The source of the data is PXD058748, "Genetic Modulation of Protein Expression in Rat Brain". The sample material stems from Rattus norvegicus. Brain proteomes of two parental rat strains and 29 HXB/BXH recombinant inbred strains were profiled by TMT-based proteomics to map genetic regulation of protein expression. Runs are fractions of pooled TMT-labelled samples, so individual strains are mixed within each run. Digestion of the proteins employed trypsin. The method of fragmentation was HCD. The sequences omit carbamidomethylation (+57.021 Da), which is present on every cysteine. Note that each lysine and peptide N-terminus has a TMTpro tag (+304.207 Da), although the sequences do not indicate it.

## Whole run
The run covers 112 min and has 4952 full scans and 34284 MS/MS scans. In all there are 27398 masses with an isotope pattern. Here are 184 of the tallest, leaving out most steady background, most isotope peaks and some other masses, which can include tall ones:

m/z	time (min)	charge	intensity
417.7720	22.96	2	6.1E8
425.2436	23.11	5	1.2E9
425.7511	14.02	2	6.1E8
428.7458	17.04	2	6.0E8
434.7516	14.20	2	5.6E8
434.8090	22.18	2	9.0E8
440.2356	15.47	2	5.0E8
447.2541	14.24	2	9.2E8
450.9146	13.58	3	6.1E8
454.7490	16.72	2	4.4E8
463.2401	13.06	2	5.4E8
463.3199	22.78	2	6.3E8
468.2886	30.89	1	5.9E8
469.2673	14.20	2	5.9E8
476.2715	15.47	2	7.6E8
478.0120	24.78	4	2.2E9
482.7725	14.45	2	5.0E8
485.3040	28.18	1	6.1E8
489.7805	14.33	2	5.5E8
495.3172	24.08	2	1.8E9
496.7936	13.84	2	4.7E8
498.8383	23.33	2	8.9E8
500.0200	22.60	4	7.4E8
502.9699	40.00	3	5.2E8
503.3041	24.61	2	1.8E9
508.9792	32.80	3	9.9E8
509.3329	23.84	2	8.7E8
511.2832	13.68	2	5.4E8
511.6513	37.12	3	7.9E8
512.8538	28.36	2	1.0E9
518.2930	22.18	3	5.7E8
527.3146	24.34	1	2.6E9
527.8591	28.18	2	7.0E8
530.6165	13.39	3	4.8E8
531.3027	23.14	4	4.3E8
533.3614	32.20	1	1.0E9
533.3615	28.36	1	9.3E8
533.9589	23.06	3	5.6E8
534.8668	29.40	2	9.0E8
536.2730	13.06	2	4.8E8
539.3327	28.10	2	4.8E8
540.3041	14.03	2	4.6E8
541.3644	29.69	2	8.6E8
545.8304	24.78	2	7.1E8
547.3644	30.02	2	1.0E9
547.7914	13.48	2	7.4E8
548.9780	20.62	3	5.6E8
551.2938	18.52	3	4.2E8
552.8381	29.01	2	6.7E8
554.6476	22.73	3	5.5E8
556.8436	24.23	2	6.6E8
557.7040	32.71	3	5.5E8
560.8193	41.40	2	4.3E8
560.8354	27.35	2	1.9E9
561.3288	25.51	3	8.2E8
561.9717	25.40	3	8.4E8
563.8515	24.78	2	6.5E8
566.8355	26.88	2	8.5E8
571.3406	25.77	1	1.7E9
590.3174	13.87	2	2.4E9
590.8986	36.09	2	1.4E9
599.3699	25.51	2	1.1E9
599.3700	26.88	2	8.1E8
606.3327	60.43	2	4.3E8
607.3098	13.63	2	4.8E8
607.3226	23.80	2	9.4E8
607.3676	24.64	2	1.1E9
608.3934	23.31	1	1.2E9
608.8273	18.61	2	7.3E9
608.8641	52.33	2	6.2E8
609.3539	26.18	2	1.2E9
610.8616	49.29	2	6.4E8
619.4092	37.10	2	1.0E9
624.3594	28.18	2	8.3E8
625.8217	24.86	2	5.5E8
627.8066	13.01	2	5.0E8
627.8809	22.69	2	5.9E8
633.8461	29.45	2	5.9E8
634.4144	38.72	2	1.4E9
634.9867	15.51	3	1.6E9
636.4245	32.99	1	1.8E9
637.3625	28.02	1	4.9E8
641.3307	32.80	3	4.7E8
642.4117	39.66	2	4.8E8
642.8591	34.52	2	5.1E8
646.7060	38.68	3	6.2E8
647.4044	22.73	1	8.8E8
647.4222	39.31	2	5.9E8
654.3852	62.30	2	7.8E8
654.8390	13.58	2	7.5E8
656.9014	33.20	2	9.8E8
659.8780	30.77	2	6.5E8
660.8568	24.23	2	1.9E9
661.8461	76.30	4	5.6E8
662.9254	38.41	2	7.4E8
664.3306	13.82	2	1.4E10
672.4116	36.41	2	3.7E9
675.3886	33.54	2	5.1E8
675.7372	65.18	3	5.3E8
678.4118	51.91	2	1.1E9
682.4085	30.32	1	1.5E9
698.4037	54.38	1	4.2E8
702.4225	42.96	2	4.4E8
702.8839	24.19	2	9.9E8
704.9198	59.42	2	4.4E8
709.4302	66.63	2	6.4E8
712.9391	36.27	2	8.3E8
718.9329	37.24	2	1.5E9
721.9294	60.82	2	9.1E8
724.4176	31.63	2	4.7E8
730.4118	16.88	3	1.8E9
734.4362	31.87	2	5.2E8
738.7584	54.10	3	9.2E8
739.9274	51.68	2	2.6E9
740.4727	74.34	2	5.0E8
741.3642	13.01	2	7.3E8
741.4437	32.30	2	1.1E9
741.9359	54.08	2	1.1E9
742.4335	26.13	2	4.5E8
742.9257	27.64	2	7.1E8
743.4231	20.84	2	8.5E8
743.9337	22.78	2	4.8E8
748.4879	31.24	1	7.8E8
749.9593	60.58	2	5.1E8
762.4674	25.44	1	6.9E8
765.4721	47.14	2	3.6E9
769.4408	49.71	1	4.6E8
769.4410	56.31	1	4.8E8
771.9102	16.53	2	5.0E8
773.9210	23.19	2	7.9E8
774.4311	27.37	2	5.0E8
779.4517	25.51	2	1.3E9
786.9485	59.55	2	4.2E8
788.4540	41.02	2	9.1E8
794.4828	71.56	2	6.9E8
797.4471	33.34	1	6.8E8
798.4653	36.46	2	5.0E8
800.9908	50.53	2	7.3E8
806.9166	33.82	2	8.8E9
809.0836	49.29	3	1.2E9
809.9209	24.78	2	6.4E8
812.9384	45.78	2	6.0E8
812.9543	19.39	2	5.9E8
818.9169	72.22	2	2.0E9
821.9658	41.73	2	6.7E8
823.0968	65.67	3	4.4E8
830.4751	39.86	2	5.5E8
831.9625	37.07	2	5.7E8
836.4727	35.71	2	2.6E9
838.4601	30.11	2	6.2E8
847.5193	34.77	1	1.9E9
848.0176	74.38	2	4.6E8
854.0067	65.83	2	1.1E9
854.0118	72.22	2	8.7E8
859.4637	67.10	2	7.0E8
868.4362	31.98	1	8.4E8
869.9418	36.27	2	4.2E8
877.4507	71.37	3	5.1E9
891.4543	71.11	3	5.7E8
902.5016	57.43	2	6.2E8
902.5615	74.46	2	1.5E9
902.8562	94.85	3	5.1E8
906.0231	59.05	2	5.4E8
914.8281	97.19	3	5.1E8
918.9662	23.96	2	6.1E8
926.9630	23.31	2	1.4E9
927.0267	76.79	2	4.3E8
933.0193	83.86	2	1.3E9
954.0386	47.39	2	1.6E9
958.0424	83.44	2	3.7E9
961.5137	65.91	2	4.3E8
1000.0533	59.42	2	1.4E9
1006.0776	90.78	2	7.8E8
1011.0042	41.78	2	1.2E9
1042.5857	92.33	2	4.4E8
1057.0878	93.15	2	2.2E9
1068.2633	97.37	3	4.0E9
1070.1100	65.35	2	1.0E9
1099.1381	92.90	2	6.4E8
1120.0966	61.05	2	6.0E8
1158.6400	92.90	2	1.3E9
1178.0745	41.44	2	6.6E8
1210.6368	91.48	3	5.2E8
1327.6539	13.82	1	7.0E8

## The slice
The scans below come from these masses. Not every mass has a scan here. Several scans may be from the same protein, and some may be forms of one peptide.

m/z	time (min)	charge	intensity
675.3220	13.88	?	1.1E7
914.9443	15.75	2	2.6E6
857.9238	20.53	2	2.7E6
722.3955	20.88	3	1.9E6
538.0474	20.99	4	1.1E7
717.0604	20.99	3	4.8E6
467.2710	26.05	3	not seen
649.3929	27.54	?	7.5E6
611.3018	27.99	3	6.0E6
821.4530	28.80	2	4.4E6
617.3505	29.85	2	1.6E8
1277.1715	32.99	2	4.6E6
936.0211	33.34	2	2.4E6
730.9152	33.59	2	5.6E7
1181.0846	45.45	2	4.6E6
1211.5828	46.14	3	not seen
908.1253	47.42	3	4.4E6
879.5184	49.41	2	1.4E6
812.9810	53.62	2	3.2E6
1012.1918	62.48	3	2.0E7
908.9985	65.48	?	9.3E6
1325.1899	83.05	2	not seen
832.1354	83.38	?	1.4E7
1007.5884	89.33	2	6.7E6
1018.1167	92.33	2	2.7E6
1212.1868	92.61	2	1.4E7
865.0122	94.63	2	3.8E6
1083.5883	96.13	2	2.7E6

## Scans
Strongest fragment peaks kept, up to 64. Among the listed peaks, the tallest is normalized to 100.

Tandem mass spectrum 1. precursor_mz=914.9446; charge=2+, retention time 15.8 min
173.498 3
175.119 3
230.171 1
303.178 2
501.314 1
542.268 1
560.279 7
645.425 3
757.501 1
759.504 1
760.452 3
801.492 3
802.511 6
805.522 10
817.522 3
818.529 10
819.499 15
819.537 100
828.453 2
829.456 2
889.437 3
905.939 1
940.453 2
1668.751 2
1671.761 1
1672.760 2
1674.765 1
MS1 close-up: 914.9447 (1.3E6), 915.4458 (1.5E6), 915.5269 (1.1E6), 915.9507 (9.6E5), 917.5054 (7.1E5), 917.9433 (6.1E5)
Proposed sequence: GSTTSSDLTDQEAGR
Match probability: 90%
Labelled peaks: 560.28 is y5, 889.44 is y8, 175.12 is y1, 940.45 is b7, 303.18 is y3, 542.27 is y5-H2O, 905.94 is precursor-H2O++

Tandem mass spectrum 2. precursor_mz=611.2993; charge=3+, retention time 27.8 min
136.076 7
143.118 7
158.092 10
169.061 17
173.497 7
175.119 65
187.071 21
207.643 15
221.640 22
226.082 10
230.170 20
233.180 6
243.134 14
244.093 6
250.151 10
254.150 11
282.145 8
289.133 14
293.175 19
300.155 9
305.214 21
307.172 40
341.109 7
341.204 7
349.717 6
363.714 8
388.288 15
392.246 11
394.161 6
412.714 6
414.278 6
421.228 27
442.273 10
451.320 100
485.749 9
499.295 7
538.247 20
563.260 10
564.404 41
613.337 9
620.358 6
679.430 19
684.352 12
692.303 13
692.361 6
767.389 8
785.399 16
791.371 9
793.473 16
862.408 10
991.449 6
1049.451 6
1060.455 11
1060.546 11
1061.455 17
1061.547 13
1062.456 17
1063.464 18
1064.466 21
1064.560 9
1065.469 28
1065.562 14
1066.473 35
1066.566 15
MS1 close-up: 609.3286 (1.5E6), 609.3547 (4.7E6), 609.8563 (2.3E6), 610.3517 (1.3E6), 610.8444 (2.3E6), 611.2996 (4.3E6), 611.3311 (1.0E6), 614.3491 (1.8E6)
Proposed sequence: HGNLDEAVEECVR
Match probability: 99%
Labelled peaks: 175.12 is y1, 307.17 is b3++, 421.23 is b5++, 221.64 is b1++, 305.21 is tag ion, 692.30 is y5, 862.41 is y7, 250.15 is b2++, 158.09 is y1-NH3, 442.27 is b1, 563.26 is y4, 300.16 is int EAV, 613.34 is b3, 485.75 is b6++, 791.37 is y6, 282.15 is int EAV-H2O, 363.71 is b4++, 499.30 is b2, 991.45 is y8, 412.71 is b5-NH3++, 414.28 is a1

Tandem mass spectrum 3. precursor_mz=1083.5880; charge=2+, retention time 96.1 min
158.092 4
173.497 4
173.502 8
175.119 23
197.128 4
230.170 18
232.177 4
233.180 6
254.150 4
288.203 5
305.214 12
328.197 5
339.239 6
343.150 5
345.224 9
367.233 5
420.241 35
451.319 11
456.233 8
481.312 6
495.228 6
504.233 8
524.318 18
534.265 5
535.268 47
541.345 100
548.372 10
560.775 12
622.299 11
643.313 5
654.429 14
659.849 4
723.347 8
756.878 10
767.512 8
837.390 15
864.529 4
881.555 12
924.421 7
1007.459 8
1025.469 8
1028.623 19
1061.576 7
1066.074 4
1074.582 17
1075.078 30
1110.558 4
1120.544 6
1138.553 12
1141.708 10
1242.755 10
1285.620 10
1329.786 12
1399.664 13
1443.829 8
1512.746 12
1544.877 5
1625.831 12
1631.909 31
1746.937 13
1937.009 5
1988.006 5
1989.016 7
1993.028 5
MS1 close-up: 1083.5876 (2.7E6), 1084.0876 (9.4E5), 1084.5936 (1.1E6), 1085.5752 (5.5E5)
Proposed sequence: DDSTNSTLFNLIPVGLR
Match probability: 99%
Labelled peaks: 541.35 is y5, 535.27 is b2, 420.24 is b1, 1631.91 is y15, 1075.08 is precursor-NH3++, 175.12 is y1, 1028.62 is y9, 524.32 is y5-NH3, 1074.58 is precursor-H2O++, 837.39 is b5, 654.43 is y6, 1399.66 is b10, 1746.94 is y16, 1138.55 is b8, 881.56 is y8, 305.21 is tag ion, 1329.79 is y12, 1512.75 is b11, 1625.83 is b12, 622.30 is b3, 1141.71 is y10, 1285.62 is b9, 1242.76 is y11, 345.22 is y3, 723.35 is b4, 1443.83 is y13, 1025.47 is b7, 1007.46 is b7-H2O, 767.51 is y7, 924.42 is b6, 1120.54 is b8-H2O, 1544.88 is y14, 328.20 is y3-NH3, 288.20 is y2, 367.23 is int IPVG, 254.15 is int PVG, 864.53 is y8-NH3, 1110.56 is a8, 158.09 is y1-NH3, 197.13 is int PV

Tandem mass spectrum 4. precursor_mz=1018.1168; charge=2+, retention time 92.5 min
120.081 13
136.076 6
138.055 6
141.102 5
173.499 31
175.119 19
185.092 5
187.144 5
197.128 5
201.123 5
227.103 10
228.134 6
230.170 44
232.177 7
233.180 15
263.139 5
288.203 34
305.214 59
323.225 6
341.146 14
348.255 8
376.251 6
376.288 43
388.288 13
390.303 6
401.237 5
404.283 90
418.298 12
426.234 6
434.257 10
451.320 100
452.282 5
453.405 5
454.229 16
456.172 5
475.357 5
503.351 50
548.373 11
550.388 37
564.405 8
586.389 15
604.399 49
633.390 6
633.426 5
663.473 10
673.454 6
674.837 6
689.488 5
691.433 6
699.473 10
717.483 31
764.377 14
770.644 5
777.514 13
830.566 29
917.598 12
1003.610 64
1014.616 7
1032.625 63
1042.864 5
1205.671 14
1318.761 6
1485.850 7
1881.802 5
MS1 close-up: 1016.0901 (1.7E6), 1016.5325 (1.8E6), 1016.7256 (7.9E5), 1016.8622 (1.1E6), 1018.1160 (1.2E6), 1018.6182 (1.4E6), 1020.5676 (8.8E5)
Proposed sequence: VVTLLSDPENIVK
Match probability: 99%
Labelled peaks: 451.32 is y1, 404.28 is b1, 1003.61 is y6, 1032.63 is b7, 305.21 is tag ion, 503.35 is b2, 604.40 is b3, 376.29 is a1, 550.39 is y2, 717.48 is b4, 830.57 is b5, 454.23 is int PENI, 586.39 is b3-H2O, 1205.67 is y8, 341.15 is int PEN, 777.51 is y4, 917.60 is b6, 663.47 is y3, 227.10 is int PE, 699.47 is b4-H2O, 1014.62 is b7-H2O, 1485.85 is b11, 1318.76 is y9, 228.13 is int NI, 201.12 is int VT, 456.17 is int DPEN, 475.36 is a2, 689.49 is a4

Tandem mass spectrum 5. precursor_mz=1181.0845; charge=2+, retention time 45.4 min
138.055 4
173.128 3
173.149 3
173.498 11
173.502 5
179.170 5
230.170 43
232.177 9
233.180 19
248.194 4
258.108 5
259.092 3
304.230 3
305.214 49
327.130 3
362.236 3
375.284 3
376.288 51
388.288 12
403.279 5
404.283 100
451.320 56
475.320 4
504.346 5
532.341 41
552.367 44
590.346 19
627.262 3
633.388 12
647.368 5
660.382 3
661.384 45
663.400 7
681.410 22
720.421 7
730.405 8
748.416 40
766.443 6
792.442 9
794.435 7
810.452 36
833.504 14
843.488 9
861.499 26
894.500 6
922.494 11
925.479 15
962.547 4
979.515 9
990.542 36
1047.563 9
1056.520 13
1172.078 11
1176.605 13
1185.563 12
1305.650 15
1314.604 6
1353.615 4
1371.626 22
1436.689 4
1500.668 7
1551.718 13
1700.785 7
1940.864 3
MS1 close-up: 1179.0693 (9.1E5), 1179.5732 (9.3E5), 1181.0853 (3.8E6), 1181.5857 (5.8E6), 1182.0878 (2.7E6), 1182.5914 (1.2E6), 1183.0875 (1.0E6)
Proposed sequence: VQESLEGEEMDEETK
Match probability: 99%
Labelled peaks: 404.28 is b1, 451.32 is y1, 376.29 is a1, 305.21 is tag ion, 661.38 is b3, 552.37 is y2, 532.34 is b2, 748.42 is b4, 990.54 is b6, 810.45 is y4, 861.50 is b5, 1371.63 is y9, 681.41 is y3, 925.48 is y5, 1305.65 is b9, 833.50 is a5, 1176.61 is b8, 1551.72 is b11, 1056.52 is y6, 633.39 is a3, 1185.56 is y7, 1172.08 is precursor-H2O++, 843.49 is b5-H2O, 1047.56 is b7, 792.44 is y4-H2O, 730.41 is b4-H2O, 1500.67 is y10, 720.42 is a4, 1700.79 is y12, 663.40 is y3-H2O, 1314.60 is y8, 504.35 is a2, 258.11 is int QE, 962.55 is a6, 1436.69 is b10, 1353.62 is y9-H2O, 259.09 is int EE, 1940.86 is y14-NH3

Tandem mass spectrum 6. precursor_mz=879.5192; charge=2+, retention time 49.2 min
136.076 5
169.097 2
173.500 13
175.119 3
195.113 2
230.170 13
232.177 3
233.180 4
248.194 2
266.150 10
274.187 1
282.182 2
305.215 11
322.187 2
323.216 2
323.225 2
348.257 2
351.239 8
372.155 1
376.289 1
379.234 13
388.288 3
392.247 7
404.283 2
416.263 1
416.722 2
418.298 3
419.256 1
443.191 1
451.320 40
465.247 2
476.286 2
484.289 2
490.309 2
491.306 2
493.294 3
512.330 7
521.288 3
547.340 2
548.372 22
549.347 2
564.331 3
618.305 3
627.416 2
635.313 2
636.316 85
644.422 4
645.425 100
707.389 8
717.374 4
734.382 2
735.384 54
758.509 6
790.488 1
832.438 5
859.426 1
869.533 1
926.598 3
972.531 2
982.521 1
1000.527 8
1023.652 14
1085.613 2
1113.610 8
Proposed sequence: SEDVPPALPPK
Match probability: 99%
Labelled peaks: 645.43 is y3, 636.32 is b3, 735.38 is b4, 451.32 is y1, 548.37 is y2, 1023.65 is y7, 379.23 is int PPAL, 305.22 is tag ion, 266.15 is int PPA, 1113.61 is b8, 1000.53 is b7, 707.39 is a4, 392.25 is b1, 512.33 is y7++, 758.51 is y4, 832.44 is b5, 717.37 is b4-H2O, 521.29 is b2, 618.31 is b3-H2O, 926.60 is y6, 493.29 is a2, 627.42 is y3-H2O, 169.10 is int PA, 195.11 is int PP, 972.53 is a7, 282.18 is int PAL, 476.29 is int PPALP, 1085.61 is a8, 982.52 is b7-H2O

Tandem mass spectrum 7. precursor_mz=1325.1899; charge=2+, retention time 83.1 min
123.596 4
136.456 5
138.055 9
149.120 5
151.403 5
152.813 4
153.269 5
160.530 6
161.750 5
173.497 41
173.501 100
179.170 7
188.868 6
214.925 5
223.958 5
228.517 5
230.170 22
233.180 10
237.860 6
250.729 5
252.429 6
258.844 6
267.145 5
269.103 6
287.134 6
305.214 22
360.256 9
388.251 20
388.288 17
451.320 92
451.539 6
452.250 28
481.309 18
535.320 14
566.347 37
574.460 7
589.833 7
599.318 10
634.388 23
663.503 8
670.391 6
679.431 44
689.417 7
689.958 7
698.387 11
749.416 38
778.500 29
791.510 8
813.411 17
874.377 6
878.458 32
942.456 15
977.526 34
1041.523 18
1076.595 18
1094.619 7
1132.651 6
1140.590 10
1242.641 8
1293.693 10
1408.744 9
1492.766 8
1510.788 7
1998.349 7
Proposed sequence: M(+15.99)FVDEVVTGQECGVVLDK
Match probability: 99%
Labelled peaks: 451.32 is y1, 679.43 is y3, 749.42 is b4-CH4SO, 566.35 is y2, 977.53 is b6-CH4SO, 878.46 is b5-CH4SO, 778.50 is y4, 452.25 is b1, 634.39 is b3-CH4SO, 305.21 is tag ion, 1041.52 is b6, 1076.60 is b7-CH4SO, 813.41 is b4, 942.46 is b5, 535.32 is b2-CH4SO, 698.39 is b3, 1140.59 is b7, 599.32 is b2, 1408.74 is y10, 1492.77 is y11-NH3, 1094.62 is y7, 670.39 is a3, 287.13 is int TGQ

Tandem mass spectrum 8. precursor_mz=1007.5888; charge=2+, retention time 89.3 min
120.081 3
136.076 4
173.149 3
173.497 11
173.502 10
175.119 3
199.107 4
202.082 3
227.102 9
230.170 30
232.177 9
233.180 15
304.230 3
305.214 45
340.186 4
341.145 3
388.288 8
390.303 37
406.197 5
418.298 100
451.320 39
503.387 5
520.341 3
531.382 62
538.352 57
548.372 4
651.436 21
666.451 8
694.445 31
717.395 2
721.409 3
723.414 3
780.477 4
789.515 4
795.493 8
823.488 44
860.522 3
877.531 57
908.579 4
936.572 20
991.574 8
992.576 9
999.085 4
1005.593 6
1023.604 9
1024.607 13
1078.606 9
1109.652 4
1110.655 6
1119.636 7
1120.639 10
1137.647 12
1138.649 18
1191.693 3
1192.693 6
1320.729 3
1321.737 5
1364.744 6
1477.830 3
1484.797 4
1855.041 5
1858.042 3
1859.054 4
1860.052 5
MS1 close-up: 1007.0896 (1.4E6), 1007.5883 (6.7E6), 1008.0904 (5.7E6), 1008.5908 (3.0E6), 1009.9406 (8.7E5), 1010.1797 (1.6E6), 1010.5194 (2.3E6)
Proposed sequence: LLYELSNPEISK
Match probability: 99%
Labelled peaks: 418.30 is b1, 531.38 is b2, 877.53 is y5, 538.35 is y2, 305.21 is tag ion, 823.49 is b4, 451.32 is y1, 390.30 is a1, 694.45 is b3, 651.44 is y3, 936.57 is b5, 1137.65 is b7, 992.58 is y6 13C, 1078.61 is y7, 1023.60 is b6, 227.10 is int PE, 666.45 is a3, 795.49 is a4, 991.57 is y6, 1119.64 is b7-H2O, 1005.59 is b6-H2O, 503.39 is a2, 1321.74 is y9 13C, 406.20 is int LYE, 780.48 is y4, 136.08 is imm Y, 340.19 is int PEI, 999.09 is precursor-NH3++, 199.11 is int PE-CO, 908.58 is a5, 1109.65 is a7, 1320.73 is y9, 1191.69 is y8, 341.15 is int NPE, 520.34 is y2-H2O, 202.08 is int SN

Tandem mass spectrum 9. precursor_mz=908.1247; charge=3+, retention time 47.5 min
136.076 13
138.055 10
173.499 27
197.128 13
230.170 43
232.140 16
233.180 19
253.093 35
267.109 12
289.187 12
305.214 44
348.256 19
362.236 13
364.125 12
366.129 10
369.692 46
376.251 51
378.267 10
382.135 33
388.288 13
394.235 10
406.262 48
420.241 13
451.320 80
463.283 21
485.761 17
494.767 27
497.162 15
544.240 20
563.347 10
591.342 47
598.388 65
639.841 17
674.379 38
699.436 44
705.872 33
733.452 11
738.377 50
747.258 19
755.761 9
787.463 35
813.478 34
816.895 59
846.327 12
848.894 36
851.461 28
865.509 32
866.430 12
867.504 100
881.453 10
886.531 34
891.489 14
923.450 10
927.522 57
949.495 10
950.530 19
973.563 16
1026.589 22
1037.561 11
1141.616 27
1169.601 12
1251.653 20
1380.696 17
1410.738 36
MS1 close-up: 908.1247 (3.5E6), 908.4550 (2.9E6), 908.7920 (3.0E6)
Proposed sequence: ASQM(+15.99)IVSYDEHDVNNTFK
Match probability: 99%
Labelled peaks: 451.32 is y1, 598.39 is y2, 927.52 is y5, 376.25 is b1, 738.38 is b4, 591.34 is b3, 305.21 is tag ion, 699.44 is y3, 674.38 is b4-CH4SO, 848.89 is b12++, 787.46 is b5-CH4SO, 813.48 is y4, 886.53 is b6-CH4SO, 382.14 is int DEH, 851.46 is b5, 1141.62 is y7, 1026.59 is y6, 463.28 is b2, 1251.65 is b9-CH4SO, 950.53 is b6, 348.26 is a1, 1380.70 is b10-CH4SO, 639.84 is y8++, 973.56 is b7-CH4SO, 497.16 is int DEHD, 136.08 is imm Y, 364.13 is int DEH-H2O, 1037.56 is b7, 563.35 is a3, 366.13 is int SYD

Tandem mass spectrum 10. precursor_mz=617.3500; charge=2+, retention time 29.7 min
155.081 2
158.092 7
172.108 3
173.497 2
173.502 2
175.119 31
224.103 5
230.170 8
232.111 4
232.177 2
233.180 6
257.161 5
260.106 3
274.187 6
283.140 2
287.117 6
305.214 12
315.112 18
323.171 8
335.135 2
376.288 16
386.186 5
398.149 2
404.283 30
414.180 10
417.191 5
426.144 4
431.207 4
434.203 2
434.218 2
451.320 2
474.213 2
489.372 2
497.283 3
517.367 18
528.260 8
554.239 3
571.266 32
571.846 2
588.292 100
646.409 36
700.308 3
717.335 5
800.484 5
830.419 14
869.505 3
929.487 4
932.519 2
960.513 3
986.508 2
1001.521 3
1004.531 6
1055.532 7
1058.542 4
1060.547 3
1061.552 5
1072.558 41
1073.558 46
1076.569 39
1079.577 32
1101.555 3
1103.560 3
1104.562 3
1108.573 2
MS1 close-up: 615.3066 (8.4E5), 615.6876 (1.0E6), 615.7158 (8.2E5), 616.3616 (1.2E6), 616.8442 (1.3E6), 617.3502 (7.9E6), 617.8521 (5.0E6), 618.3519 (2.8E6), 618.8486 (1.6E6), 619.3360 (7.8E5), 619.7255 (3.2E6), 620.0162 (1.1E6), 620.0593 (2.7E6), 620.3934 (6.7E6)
Proposed sequence: VIEPGCVR
Match probability: 99%
Labelled peaks: 588.29 is y5, 646.41 is b3, 571.27 is y5-NH3, 175.12 is y1, 404.28 is b1, 315.11 is int PGC, 517.37 is b2, 376.29 is a1, 830.42 is y7, 305.21 is tag ion, 414.18 is int PGCV, 158.09 is y1-NH3, 274.19 is y2, 717.34 is y6, 800.48 is b5, 257.16 is y2-NH3, 417.19 is y3-NH3, 232.11 is int CV-CO, 960.51 is b6, 700.31 is y6-NH3, 260.11 is int CV, 474.21 is y4-NH3, 434.22 is y3, 932.52 is a6, 155.08 is int PG, 489.37 is a2

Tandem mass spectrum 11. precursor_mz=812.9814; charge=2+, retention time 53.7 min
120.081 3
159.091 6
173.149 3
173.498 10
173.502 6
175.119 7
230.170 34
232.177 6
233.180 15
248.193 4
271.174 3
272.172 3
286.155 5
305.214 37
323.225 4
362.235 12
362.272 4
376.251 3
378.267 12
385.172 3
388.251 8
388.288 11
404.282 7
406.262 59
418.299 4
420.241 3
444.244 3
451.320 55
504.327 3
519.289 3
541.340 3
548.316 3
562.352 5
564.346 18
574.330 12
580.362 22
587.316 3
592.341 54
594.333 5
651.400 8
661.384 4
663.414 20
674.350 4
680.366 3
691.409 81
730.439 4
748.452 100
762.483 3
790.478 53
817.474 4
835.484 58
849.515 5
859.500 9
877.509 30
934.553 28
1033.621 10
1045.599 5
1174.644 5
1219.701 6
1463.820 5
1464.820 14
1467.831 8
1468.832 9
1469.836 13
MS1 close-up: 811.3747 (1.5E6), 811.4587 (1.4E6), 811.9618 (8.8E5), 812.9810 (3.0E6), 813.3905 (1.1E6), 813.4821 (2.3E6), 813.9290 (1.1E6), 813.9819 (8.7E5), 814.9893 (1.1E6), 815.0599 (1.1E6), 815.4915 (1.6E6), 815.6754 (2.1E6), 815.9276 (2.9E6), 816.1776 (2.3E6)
Proposed sequence: TWVVSPAEK
Match probability: 99%
Labelled peaks: 748.45 is y4, 691.41 is b3, 406.26 is b1, 835.48 is y5, 451.32 is y1, 592.34 is b2, 790.48 is b4, 305.21 is tag ion, 877.51 is b5, 934.55 is y6, 580.36 is y2, 663.41 is a3, 564.35 is a2, 574.33 is b2-H2O, 378.27 is a1, 1033.62 is y7, 859.50 is b5-H2O, 651.40 is y3, 159.09 is imm W, 1219.70 is y8, 562.35 is y2-H2O, 849.52 is a5, 286.16 is int WV, 1045.60 is b7, 1174.64 is b8, 730.44 is y4-H2O, 817.47 is y5-H2O, 385.17 is int SPAE, 762.48 is a4

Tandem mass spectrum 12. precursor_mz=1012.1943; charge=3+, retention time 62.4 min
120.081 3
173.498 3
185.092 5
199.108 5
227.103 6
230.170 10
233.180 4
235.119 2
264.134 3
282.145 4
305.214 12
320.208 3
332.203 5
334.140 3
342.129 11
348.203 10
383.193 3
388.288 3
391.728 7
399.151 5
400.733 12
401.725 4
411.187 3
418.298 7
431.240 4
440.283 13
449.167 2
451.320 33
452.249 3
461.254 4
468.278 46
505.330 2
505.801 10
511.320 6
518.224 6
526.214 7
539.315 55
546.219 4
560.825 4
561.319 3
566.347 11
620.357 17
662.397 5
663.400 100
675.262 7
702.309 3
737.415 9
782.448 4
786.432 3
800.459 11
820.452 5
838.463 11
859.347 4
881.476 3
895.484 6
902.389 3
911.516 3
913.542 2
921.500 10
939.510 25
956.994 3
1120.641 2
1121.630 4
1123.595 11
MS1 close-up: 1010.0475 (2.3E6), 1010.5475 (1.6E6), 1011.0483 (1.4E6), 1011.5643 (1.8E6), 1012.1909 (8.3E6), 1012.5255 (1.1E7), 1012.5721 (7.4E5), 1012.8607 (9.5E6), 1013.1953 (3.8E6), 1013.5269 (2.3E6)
Proposed sequence: YAPTTTPSPEDGFEVQPLHPDK
Match probability: 99%
Labelled peaks: 663.40 is y3, 539.32 is b2, 468.28 is b1, 451.32 is y1, 939.51 is b6, 440.28 is a1, 305.21 is tag ion, 400.73 is y4++, 838.46 is b5, 800.46 is y4, 1123.60 is b8, 342.13 is int PED, 566.35 is y2, 505.80 is y6++, 348.20 is int PLH, 921.50 is b6-H2O, 737.42 is b4, 526.21 is int PSPED, 675.26 is int PEDGFE, 391.73 is y4-H2O++, 511.32 is a2, 227.10 is int PE, 185.09 is int PS, 399.15 is int PEDG, 820.45 is b5-H2O, 199.11 is int PT, 332.20 is y3++, 1121.63 is y7-NH3, 782.45 is y4-H2O, 560.83 is y7-H2O++, 282.15 is int PSP, 546.22 is int PEDGF, 264.13 is int PSP-H2O, 911.52 is a6, 411.19 is int PSPE, 561.32 is y7-NH3++, 334.14 is int GFE, 120.08 is imm F, 383.19 is int TPSP, 449.17 is int EDGF, 913.54 is y5, 235.12 is int HP, 1120.64 is y7-H2O

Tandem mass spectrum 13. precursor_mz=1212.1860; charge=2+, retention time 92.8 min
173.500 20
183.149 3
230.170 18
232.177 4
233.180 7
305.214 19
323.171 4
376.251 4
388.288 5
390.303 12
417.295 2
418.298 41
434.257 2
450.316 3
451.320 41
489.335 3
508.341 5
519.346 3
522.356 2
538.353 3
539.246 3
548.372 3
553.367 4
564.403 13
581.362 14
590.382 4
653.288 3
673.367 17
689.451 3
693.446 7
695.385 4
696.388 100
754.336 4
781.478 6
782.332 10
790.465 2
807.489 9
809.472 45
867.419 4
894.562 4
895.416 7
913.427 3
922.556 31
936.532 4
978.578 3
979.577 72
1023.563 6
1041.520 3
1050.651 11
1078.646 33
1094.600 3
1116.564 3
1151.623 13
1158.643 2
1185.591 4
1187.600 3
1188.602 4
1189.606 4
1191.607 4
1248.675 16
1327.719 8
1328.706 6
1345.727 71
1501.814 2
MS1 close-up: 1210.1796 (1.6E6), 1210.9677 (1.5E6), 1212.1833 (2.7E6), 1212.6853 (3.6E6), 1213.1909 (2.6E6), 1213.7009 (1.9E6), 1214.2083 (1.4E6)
Proposed sequence: LYDILGVPPGASENELK
Match probability: 99%
Labelled peaks: 696.39 is b3, 979.58 is b6, 1345.73 is y10, 809.47 is b4, 418.30 is b1, 451.32 is y1, 1078.65 is b7, 922.56 is b5, 305.21 is tag ion, 673.37 is y10++, 1248.68 is y9, 581.36 is b2, 1151.62 is y8, 564.40 is y2, 390.30 is a1, 1050.65 is a7, 807.49 is y4, 1327.72 is y10-H2O, 693.45 is y3, 1023.56 is y6, 1328.71 is y10-NH3, 781.48 is a4, 894.56 is a5, 323.17 is int PPGA, 553.37 is a2, 936.53 is y5, 1094.60 is y7, 539.25 is int PPGASE, 790.47 is y4-NH3, 1501.81 is y12

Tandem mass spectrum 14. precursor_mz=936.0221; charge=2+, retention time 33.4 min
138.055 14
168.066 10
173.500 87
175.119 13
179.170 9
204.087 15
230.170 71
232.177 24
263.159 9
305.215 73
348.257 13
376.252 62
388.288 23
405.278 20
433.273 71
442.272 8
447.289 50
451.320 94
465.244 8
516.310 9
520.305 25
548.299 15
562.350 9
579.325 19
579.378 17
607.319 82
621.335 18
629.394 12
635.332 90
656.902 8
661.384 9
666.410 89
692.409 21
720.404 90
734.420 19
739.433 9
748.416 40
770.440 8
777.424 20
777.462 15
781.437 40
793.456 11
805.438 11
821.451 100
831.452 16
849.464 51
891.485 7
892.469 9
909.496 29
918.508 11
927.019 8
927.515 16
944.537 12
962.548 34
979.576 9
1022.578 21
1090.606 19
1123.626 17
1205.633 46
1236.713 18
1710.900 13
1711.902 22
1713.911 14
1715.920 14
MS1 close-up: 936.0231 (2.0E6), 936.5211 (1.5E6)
Proposed sequence: QSDLTLQDSQK
Match probability: 99%
Labelled peaks: 451.32 is y1, 635.33 is b3, 666.41 is y3, 305.22 is tag ion, 433.27 is b1, 849.46 is b5, 1205.63 is b8, 781.44 is y4, 748.42 is b4, 962.55 is b6, 909.50 is y5, 520.31 is b2, 1022.58 is y6, 405.28 is a1, 1090.61 is b7, 1236.71 is y8, 579.38 is y2, 1123.63 is y7, 927.52 is precursor-NH3++, 831.45 is b5-H2O, 944.54 is b6-H2O, 892.47 is y5-NH3, 562.35 is y2-NH3, 927.02 is precursor-H2O++, 891.49 is y5-H2O

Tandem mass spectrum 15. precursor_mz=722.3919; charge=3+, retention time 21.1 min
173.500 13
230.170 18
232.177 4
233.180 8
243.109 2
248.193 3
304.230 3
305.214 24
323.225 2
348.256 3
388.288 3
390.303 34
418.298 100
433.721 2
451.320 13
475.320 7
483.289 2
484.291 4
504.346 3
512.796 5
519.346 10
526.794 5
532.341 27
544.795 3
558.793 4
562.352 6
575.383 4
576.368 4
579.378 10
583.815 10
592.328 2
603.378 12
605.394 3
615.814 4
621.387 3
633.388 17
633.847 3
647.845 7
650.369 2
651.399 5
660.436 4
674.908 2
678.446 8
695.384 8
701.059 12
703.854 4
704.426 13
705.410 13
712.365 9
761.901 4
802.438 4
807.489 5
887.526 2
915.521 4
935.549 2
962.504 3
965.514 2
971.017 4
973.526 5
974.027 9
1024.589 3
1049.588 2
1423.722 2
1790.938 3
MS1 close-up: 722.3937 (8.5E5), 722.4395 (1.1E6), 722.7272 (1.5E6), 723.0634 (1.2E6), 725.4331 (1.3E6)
Proposed sequence: RM(+15.99)EELHNQEVQK
Match probability: 90%
Labelled peaks: 305.21 is tag ion, 451.32 is y1, 701.06 is precursor-CH4SO+++, 579.38 is y2, 678.45 is y3, 562.35 is y2-NH3, 807.49 is y4, 615.81 is b7++, 802.44 is b4-CH4SO, 558.79 is b6++, 660.44 is y3-H2O, 915.52 is b5-CH4SO, 433.72 is b4++, 935.55 is y5, 1423.72 is b9-CH4SO, 650.37 is y8++, 1049.59 is y6

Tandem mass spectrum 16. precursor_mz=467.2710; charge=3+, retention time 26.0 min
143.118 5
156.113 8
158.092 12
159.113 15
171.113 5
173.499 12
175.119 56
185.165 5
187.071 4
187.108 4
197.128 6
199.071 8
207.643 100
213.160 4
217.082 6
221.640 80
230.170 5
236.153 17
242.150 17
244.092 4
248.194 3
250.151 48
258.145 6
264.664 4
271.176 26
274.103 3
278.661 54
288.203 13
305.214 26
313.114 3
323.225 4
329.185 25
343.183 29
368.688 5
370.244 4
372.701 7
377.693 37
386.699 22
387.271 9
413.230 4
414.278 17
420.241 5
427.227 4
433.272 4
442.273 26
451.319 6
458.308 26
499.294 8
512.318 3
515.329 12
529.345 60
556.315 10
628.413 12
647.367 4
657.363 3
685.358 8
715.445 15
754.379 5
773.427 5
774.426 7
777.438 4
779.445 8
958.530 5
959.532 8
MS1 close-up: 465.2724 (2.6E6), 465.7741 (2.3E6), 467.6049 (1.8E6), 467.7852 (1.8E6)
Proposed sequence: HGGESVAAVLR
Match probability: 99%
Labelled peaks: 221.64 is b1++, 529.35 is y5, 175.12 is y1, 278.66 is b3++, 250.15 is b2++, 377.69 is b5-H2O++, 343.18 is b4++, 442.27 is b1, 305.21 is tag ion, 458.31 is y4, 271.18 is y2-NH3, 386.70 is b5++, 242.15 is int VAA, 414.28 is a1, 715.45 is y7, 159.11 is int SV-CO, 288.20 is y2, 158.09 is y1-NH3, 628.41 is y6, 556.32 is b3, 387.27 is y3, 499.29 is b2, 685.36 is b4, 199.07 is int ES-H2O, 258.15 is int SVA, 217.08 is int ES, 754.38 is b5-H2O, 171.11 is int VA, 958.53 is y10, 185.17 is int VL-CO, 143.12 is int VA-CO, 187.11 is int SV, 427.23 is b6-H2O++, 370.24 is y3-NH3, 213.16 is int VL, 244.09 is int GGE, 187.07 is int GE, 657.36 is a4, 512.32 is y5-NH3, 274.10 is int GES

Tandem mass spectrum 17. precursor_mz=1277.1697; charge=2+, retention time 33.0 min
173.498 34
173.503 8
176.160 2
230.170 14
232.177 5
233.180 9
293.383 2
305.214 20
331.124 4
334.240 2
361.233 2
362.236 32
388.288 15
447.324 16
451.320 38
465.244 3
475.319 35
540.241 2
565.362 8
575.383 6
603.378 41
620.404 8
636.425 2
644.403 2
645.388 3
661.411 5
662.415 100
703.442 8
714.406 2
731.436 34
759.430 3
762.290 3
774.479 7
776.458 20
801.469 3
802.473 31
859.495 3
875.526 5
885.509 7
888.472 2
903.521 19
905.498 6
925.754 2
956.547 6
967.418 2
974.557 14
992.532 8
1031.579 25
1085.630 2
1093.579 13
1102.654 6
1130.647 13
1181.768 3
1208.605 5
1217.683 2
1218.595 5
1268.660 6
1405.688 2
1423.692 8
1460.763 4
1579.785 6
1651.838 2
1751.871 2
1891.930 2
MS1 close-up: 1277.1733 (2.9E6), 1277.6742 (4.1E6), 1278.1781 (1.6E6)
Proposed sequence: GIQQATAGVSQDTSENPNK
Match probability: 99%
Labelled peaks: 662.42 is y3, 603.38 is b3, 451.32 is y1, 475.32 is b2, 731.44 is b4, 362.24 is b1, 802.47 is b5, 1031.58 is b8, 305.21 is tag ion, 776.46 is y4, 903.52 is b6, 447.32 is a2, 974.56 is b7, 1093.58 is y7, 1130.65 is b9, 703.44 is a4, 565.36 is y2, 992.53 is y6, 1423.69 is y10, 885.51 is b6-H2O, 774.48 is a5, 956.55 is b7-H2O, 905.50 is y5, 1102.65 is a9, 1579.79 is y12, 1268.66 is precursor-NH3++, 575.38 is a3, 1208.61 is y8, 875.53 is a6, 1460.76 is b12, 331.12 is int SQD, 645.39 is y3-NH3, 759.43 is y4-NH3, 334.24 is a1, 1217.68 is b10, 1405.69 is y10-H2O, 1751.87 is y14, 888.47 is y5-NH3, 644.40 is y3-H2O, 1891.93 is b16, 714.41 is b4-NH3

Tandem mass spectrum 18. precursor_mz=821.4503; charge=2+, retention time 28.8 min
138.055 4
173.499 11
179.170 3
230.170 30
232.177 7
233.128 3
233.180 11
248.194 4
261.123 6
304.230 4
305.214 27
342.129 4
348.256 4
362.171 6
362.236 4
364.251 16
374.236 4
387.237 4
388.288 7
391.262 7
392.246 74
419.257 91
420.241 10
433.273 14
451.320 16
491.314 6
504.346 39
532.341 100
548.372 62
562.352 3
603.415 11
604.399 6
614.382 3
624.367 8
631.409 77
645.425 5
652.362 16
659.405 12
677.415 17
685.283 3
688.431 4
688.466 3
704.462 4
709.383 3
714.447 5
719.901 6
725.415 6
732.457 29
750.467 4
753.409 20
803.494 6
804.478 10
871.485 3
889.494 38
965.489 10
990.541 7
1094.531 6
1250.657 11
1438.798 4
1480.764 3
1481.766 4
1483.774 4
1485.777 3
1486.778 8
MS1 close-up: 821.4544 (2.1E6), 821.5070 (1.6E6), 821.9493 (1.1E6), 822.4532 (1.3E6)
Proposed sequence: SPYTPDEPK
Match probability: 99%
Labelled peaks: 392.25 is b1, 548.37 is y2, 889.49 is y5, 305.21 is tag ion, 753.41 is b4, 677.42 is y3, 451.32 is y1, 364.25 is a1, 652.36 is b3, 659.41 is y3-H2O, 1250.66 is y8, 965.49 is b6, 624.37 is a3, 990.54 is y6, 362.17 is int PYT, 1094.53 is b7, 725.42 is a4, 342.13 is int PDE, 871.49 is y5-H2O

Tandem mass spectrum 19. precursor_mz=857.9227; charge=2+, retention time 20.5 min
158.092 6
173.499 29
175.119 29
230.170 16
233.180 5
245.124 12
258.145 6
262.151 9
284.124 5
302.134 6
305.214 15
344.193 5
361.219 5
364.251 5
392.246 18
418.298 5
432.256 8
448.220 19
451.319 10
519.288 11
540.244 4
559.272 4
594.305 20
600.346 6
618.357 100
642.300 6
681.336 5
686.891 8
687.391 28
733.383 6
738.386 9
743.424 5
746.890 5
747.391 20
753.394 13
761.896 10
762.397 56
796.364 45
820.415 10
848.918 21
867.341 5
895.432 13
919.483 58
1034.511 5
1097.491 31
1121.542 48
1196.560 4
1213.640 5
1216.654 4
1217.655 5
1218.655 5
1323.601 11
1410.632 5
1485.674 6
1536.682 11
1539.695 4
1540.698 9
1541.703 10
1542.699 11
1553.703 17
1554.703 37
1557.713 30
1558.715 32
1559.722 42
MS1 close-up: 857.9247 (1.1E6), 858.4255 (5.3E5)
Proposed sequence: SSDSDVSDVSAVSR
Match probability: 99%
Labelled peaks: 618.36 is y6, 919.48 is y9, 1121.54 is y11, 796.36 is b5, 1097.49 is b8, 175.12 is y1, 848.92 is precursor-H2O++, 594.31 is b3, 392.25 is b1, 305.21 is tag ion, 895.43 is b6, 245.12 is y2-NH3, 1323.60 is y13, 519.29 is y5, 820.42 is y8, 262.15 is y2, 432.26 is y4, 158.09 is y1-NH3, 258.15 is int VSA, 302.13 is int SDV, 733.38 is y7, 600.35 is y6-H2O, 364.25 is a1, 1034.51 is y10, 681.34 is b4, 284.12 is int SDV-H2O, 344.19 is y3-NH3, 361.22 is y3, 1196.56 is b9

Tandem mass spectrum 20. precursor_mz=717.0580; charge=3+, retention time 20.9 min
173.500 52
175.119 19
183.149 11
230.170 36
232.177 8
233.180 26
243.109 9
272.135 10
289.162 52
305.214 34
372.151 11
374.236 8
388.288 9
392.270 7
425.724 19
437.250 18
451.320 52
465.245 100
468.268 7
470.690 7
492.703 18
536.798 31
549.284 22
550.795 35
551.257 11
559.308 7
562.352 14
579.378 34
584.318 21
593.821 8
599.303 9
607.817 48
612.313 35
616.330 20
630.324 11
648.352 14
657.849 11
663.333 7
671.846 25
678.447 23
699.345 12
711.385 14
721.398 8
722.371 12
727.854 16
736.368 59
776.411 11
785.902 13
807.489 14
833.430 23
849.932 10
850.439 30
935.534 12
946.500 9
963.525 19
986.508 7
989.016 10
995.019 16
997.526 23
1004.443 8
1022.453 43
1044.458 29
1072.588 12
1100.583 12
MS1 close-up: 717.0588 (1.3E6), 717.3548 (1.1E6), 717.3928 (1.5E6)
Relative to scan 15, this peptide measures about 16.00 Da lighter. The peaks in common include scan 15's y1, y2, y3 and y4. Moved by the same mass, divided by the ion's charge: scan 15's b4++ to 425.72, b6++ to 550.80, b7++ to 607.82.
Proposed sequence: RMEELHNQEVQK
Match probability: 99%
Labelled peaks: 736.37 is b9++, 451.32 is y1, 607.82 is b7++, 550.80 is b6++, 579.38 is y2, 305.21 is tag ion, 850.44 is b4, 671.85 is b8++, 678.45 is y3, 425.72 is b4++, 963.53 is b5, 727.85 is b9-NH3++, 562.35 is y2-NH3, 807.49 is y4, 711.39 is precursor-NH3+++, 785.90 is b10++, 1100.58 is b6, 935.53 is a5, 1072.59 is a6, 372.15 is int NQE, 849.93 is b11++, 946.50 is b5-NH3, 599.30 is b7-NH3++, 721.40 is b3, 663.33 is b8-NH3++

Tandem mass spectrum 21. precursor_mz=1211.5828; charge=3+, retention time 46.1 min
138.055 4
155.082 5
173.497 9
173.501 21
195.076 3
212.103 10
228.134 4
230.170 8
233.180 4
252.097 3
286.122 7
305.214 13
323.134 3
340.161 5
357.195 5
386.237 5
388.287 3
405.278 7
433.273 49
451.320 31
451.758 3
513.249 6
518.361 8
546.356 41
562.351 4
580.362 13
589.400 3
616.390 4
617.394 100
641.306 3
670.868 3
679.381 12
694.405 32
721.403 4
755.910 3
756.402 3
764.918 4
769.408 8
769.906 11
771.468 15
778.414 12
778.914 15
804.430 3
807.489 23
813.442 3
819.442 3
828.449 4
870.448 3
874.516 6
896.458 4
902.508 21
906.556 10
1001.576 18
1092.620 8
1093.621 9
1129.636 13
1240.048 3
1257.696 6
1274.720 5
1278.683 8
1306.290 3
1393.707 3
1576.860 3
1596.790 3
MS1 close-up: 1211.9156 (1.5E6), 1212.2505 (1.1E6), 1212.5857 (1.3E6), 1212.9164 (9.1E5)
Proposed sequence: QLAPGMVQQM(+15.99)QSVCSDCNGEGEVINEK
Match probability: 99%
Labelled peaks: 617.39 is b3, 433.27 is b1, 546.36 is b2, 694.41 is y3, 451.32 is y1, 807.49 is y4, 902.51 is b6, 1001.58 is b7, 771.47 is b5, 580.36 is y2, 1129.64 is b8, 305.21 is tag ion, 906.56 is y5, 1093.62 is y7 13C, 518.36 is a2, 1278.68 is y9, 1092.62 is y7, 286.12 is int PGM, 405.28 is a1, 1257.70 is b9, 513.25 is int PGMVQ, 874.52 is a6, 155.08 is int PG, 228.13 is int VQ, 562.35 is y2-H2O, 641.31 is int PGMVQQ, 589.40 is a3

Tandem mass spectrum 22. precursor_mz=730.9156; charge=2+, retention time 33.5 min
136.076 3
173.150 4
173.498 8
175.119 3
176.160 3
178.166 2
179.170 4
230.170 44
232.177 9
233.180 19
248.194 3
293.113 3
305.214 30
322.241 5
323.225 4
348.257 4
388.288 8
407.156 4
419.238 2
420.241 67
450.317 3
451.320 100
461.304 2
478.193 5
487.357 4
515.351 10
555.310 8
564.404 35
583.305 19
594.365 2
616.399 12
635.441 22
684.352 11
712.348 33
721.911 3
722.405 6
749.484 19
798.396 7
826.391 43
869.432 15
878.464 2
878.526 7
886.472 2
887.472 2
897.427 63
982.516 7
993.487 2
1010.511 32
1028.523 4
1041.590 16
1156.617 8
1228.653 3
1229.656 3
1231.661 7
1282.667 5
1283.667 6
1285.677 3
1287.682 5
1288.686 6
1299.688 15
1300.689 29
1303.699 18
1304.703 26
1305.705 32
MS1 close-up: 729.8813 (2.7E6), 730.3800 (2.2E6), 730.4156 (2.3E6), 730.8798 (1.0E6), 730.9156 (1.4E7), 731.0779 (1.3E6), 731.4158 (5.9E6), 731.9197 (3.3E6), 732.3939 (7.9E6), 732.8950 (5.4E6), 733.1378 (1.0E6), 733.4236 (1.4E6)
Proposed sequence: DYENAIK
Match probability: 99%
Labelled peaks: 451.32 is y1, 420.24 is b1, 897.43 is b5, 826.39 is b4, 564.40 is y2, 712.35 is b3, 1010.51 is b6, 305.21 is tag ion, 635.44 is y3, 749.48 is y4, 583.31 is b2, 1041.59 is y6, 869.43 is a5, 684.35 is a3, 555.31 is a2, 878.53 is y5, 982.52 is a6, 798.40 is a4, 722.41 is precursor-NH3++, 478.19 is int YENA, 407.16 is int YEN, 721.91 is precursor-H2O++, 136.08 is imm Y, 293.11 is int YE, 993.49 is b6-NH3

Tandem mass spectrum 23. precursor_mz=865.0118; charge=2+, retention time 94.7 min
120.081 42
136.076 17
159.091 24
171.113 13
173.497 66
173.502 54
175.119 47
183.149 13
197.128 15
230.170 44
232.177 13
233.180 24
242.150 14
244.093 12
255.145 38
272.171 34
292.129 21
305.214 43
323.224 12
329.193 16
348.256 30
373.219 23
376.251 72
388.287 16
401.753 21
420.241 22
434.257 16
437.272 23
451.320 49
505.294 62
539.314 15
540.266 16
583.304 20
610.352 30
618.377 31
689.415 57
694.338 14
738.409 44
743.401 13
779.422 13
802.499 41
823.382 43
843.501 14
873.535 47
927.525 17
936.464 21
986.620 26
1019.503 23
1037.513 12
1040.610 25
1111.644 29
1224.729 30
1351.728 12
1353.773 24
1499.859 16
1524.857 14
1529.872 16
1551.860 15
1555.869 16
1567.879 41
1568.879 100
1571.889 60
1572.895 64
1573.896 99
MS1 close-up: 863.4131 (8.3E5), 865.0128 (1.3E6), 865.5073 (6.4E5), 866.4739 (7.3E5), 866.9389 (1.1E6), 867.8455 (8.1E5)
Proposed sequence: AELALALLQETPR
Match probability: 99%
Labelled peaks: 376.25 is b1, 505.29 is b2, 689.42 is b4, 175.12 is y1, 873.54 is b6, 305.21 is tag ion, 802.50 is b5, 255.15 is y2-NH3, 272.17 is y2, 618.38 is b3, 1224.73 is y11, 348.26 is a1, 1111.64 is y10, 986.62 is b7, 1040.61 is y9, 1353.77 is y12, 373.22 is y3, 927.53 is y8, 743.40 is y6

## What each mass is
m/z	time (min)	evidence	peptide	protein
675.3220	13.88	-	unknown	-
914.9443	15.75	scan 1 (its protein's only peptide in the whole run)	GSTTSSDLTDQEAGR	Sytl5 (rests on one peptide)
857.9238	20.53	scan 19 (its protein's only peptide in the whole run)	SSDSDVSDVSAVSR	Rims2 (rests on one peptide)
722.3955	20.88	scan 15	RM(+15.99)EELHNQEVQK	Nono
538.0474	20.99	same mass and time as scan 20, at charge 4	RMEELHNQEVQK	Nono
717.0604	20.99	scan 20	RMEELHNQEVQK	Nono
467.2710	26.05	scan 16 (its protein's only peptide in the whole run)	HGGESVAAVLR	Ilvbl (rests on one peptide)
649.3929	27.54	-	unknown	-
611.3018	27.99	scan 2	HGNLDEAVEECVR	Rnf31
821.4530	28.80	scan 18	SPYTPDEPK	Apba1
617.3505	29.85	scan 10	VIEPGCVR	Dnaja2
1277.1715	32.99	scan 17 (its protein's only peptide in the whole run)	GIQQATAGVSQDTSENPNK	Nr3c1 (rests on one peptide)
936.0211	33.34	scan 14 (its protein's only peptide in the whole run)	QSDLTLQDSQK	Plekhg1 (rests on one peptide)
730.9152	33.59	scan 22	DYENAIK	Ppp5c
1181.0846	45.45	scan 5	VQESLEGEEMDEETK	Zfyve1
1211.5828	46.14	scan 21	QLAPGMVQQM(+15.99)QSVCSDCNGEGEVINEK	Dnaja2
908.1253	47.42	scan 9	ASQM(+15.99)IVSYDEHDVNNTFK	Rap1gap2
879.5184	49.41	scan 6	SEDVPPALPPK	Eps15
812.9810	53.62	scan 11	TWVVSPAEK	Eps15
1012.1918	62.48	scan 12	YAPTTTPSPEDGFEVQPLHPDK	Slc6a9
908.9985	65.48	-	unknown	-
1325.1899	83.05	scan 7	M(+15.99)FVDEVVTGQECGVVLDK	Aars1
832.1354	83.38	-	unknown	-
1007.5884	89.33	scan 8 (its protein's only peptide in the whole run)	LLYELSNPEISK	Dmxl1 (rests on one peptide)
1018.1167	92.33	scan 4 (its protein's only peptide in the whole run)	VVTLLSDPENIVK	Pik3r4 (rests on one peptide)
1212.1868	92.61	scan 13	LYDILGVPPGASENELK	Dnaja2
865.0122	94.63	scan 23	AELALALLQETPR	Rnf31
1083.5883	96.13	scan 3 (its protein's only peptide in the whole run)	DDSTNSTLFNLIPVGLR	Fgf14 (rests on one peptide)

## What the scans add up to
- Scans 2 and 23: 2 peptides of RBR-type E3 ubiquitin transferase (Rnf31, E9PU29). These scans cover residues 552-564 and 649-661 of its 1062 residues.
- Scans 6 and 11: 2 peptides of Epidermal growth factor receptor substrate 15 (Eps15, A7BFV9). These scans cover residues 217-225 and 765-775 of its 897 residues.
- Scans 10, 13 and 21: 3 peptides of DnaJ homolog subfamily A member 2 (Dnaja2, O35824). These scans cover residues 9-25, 173-199 and 303-310 of its 412 residues.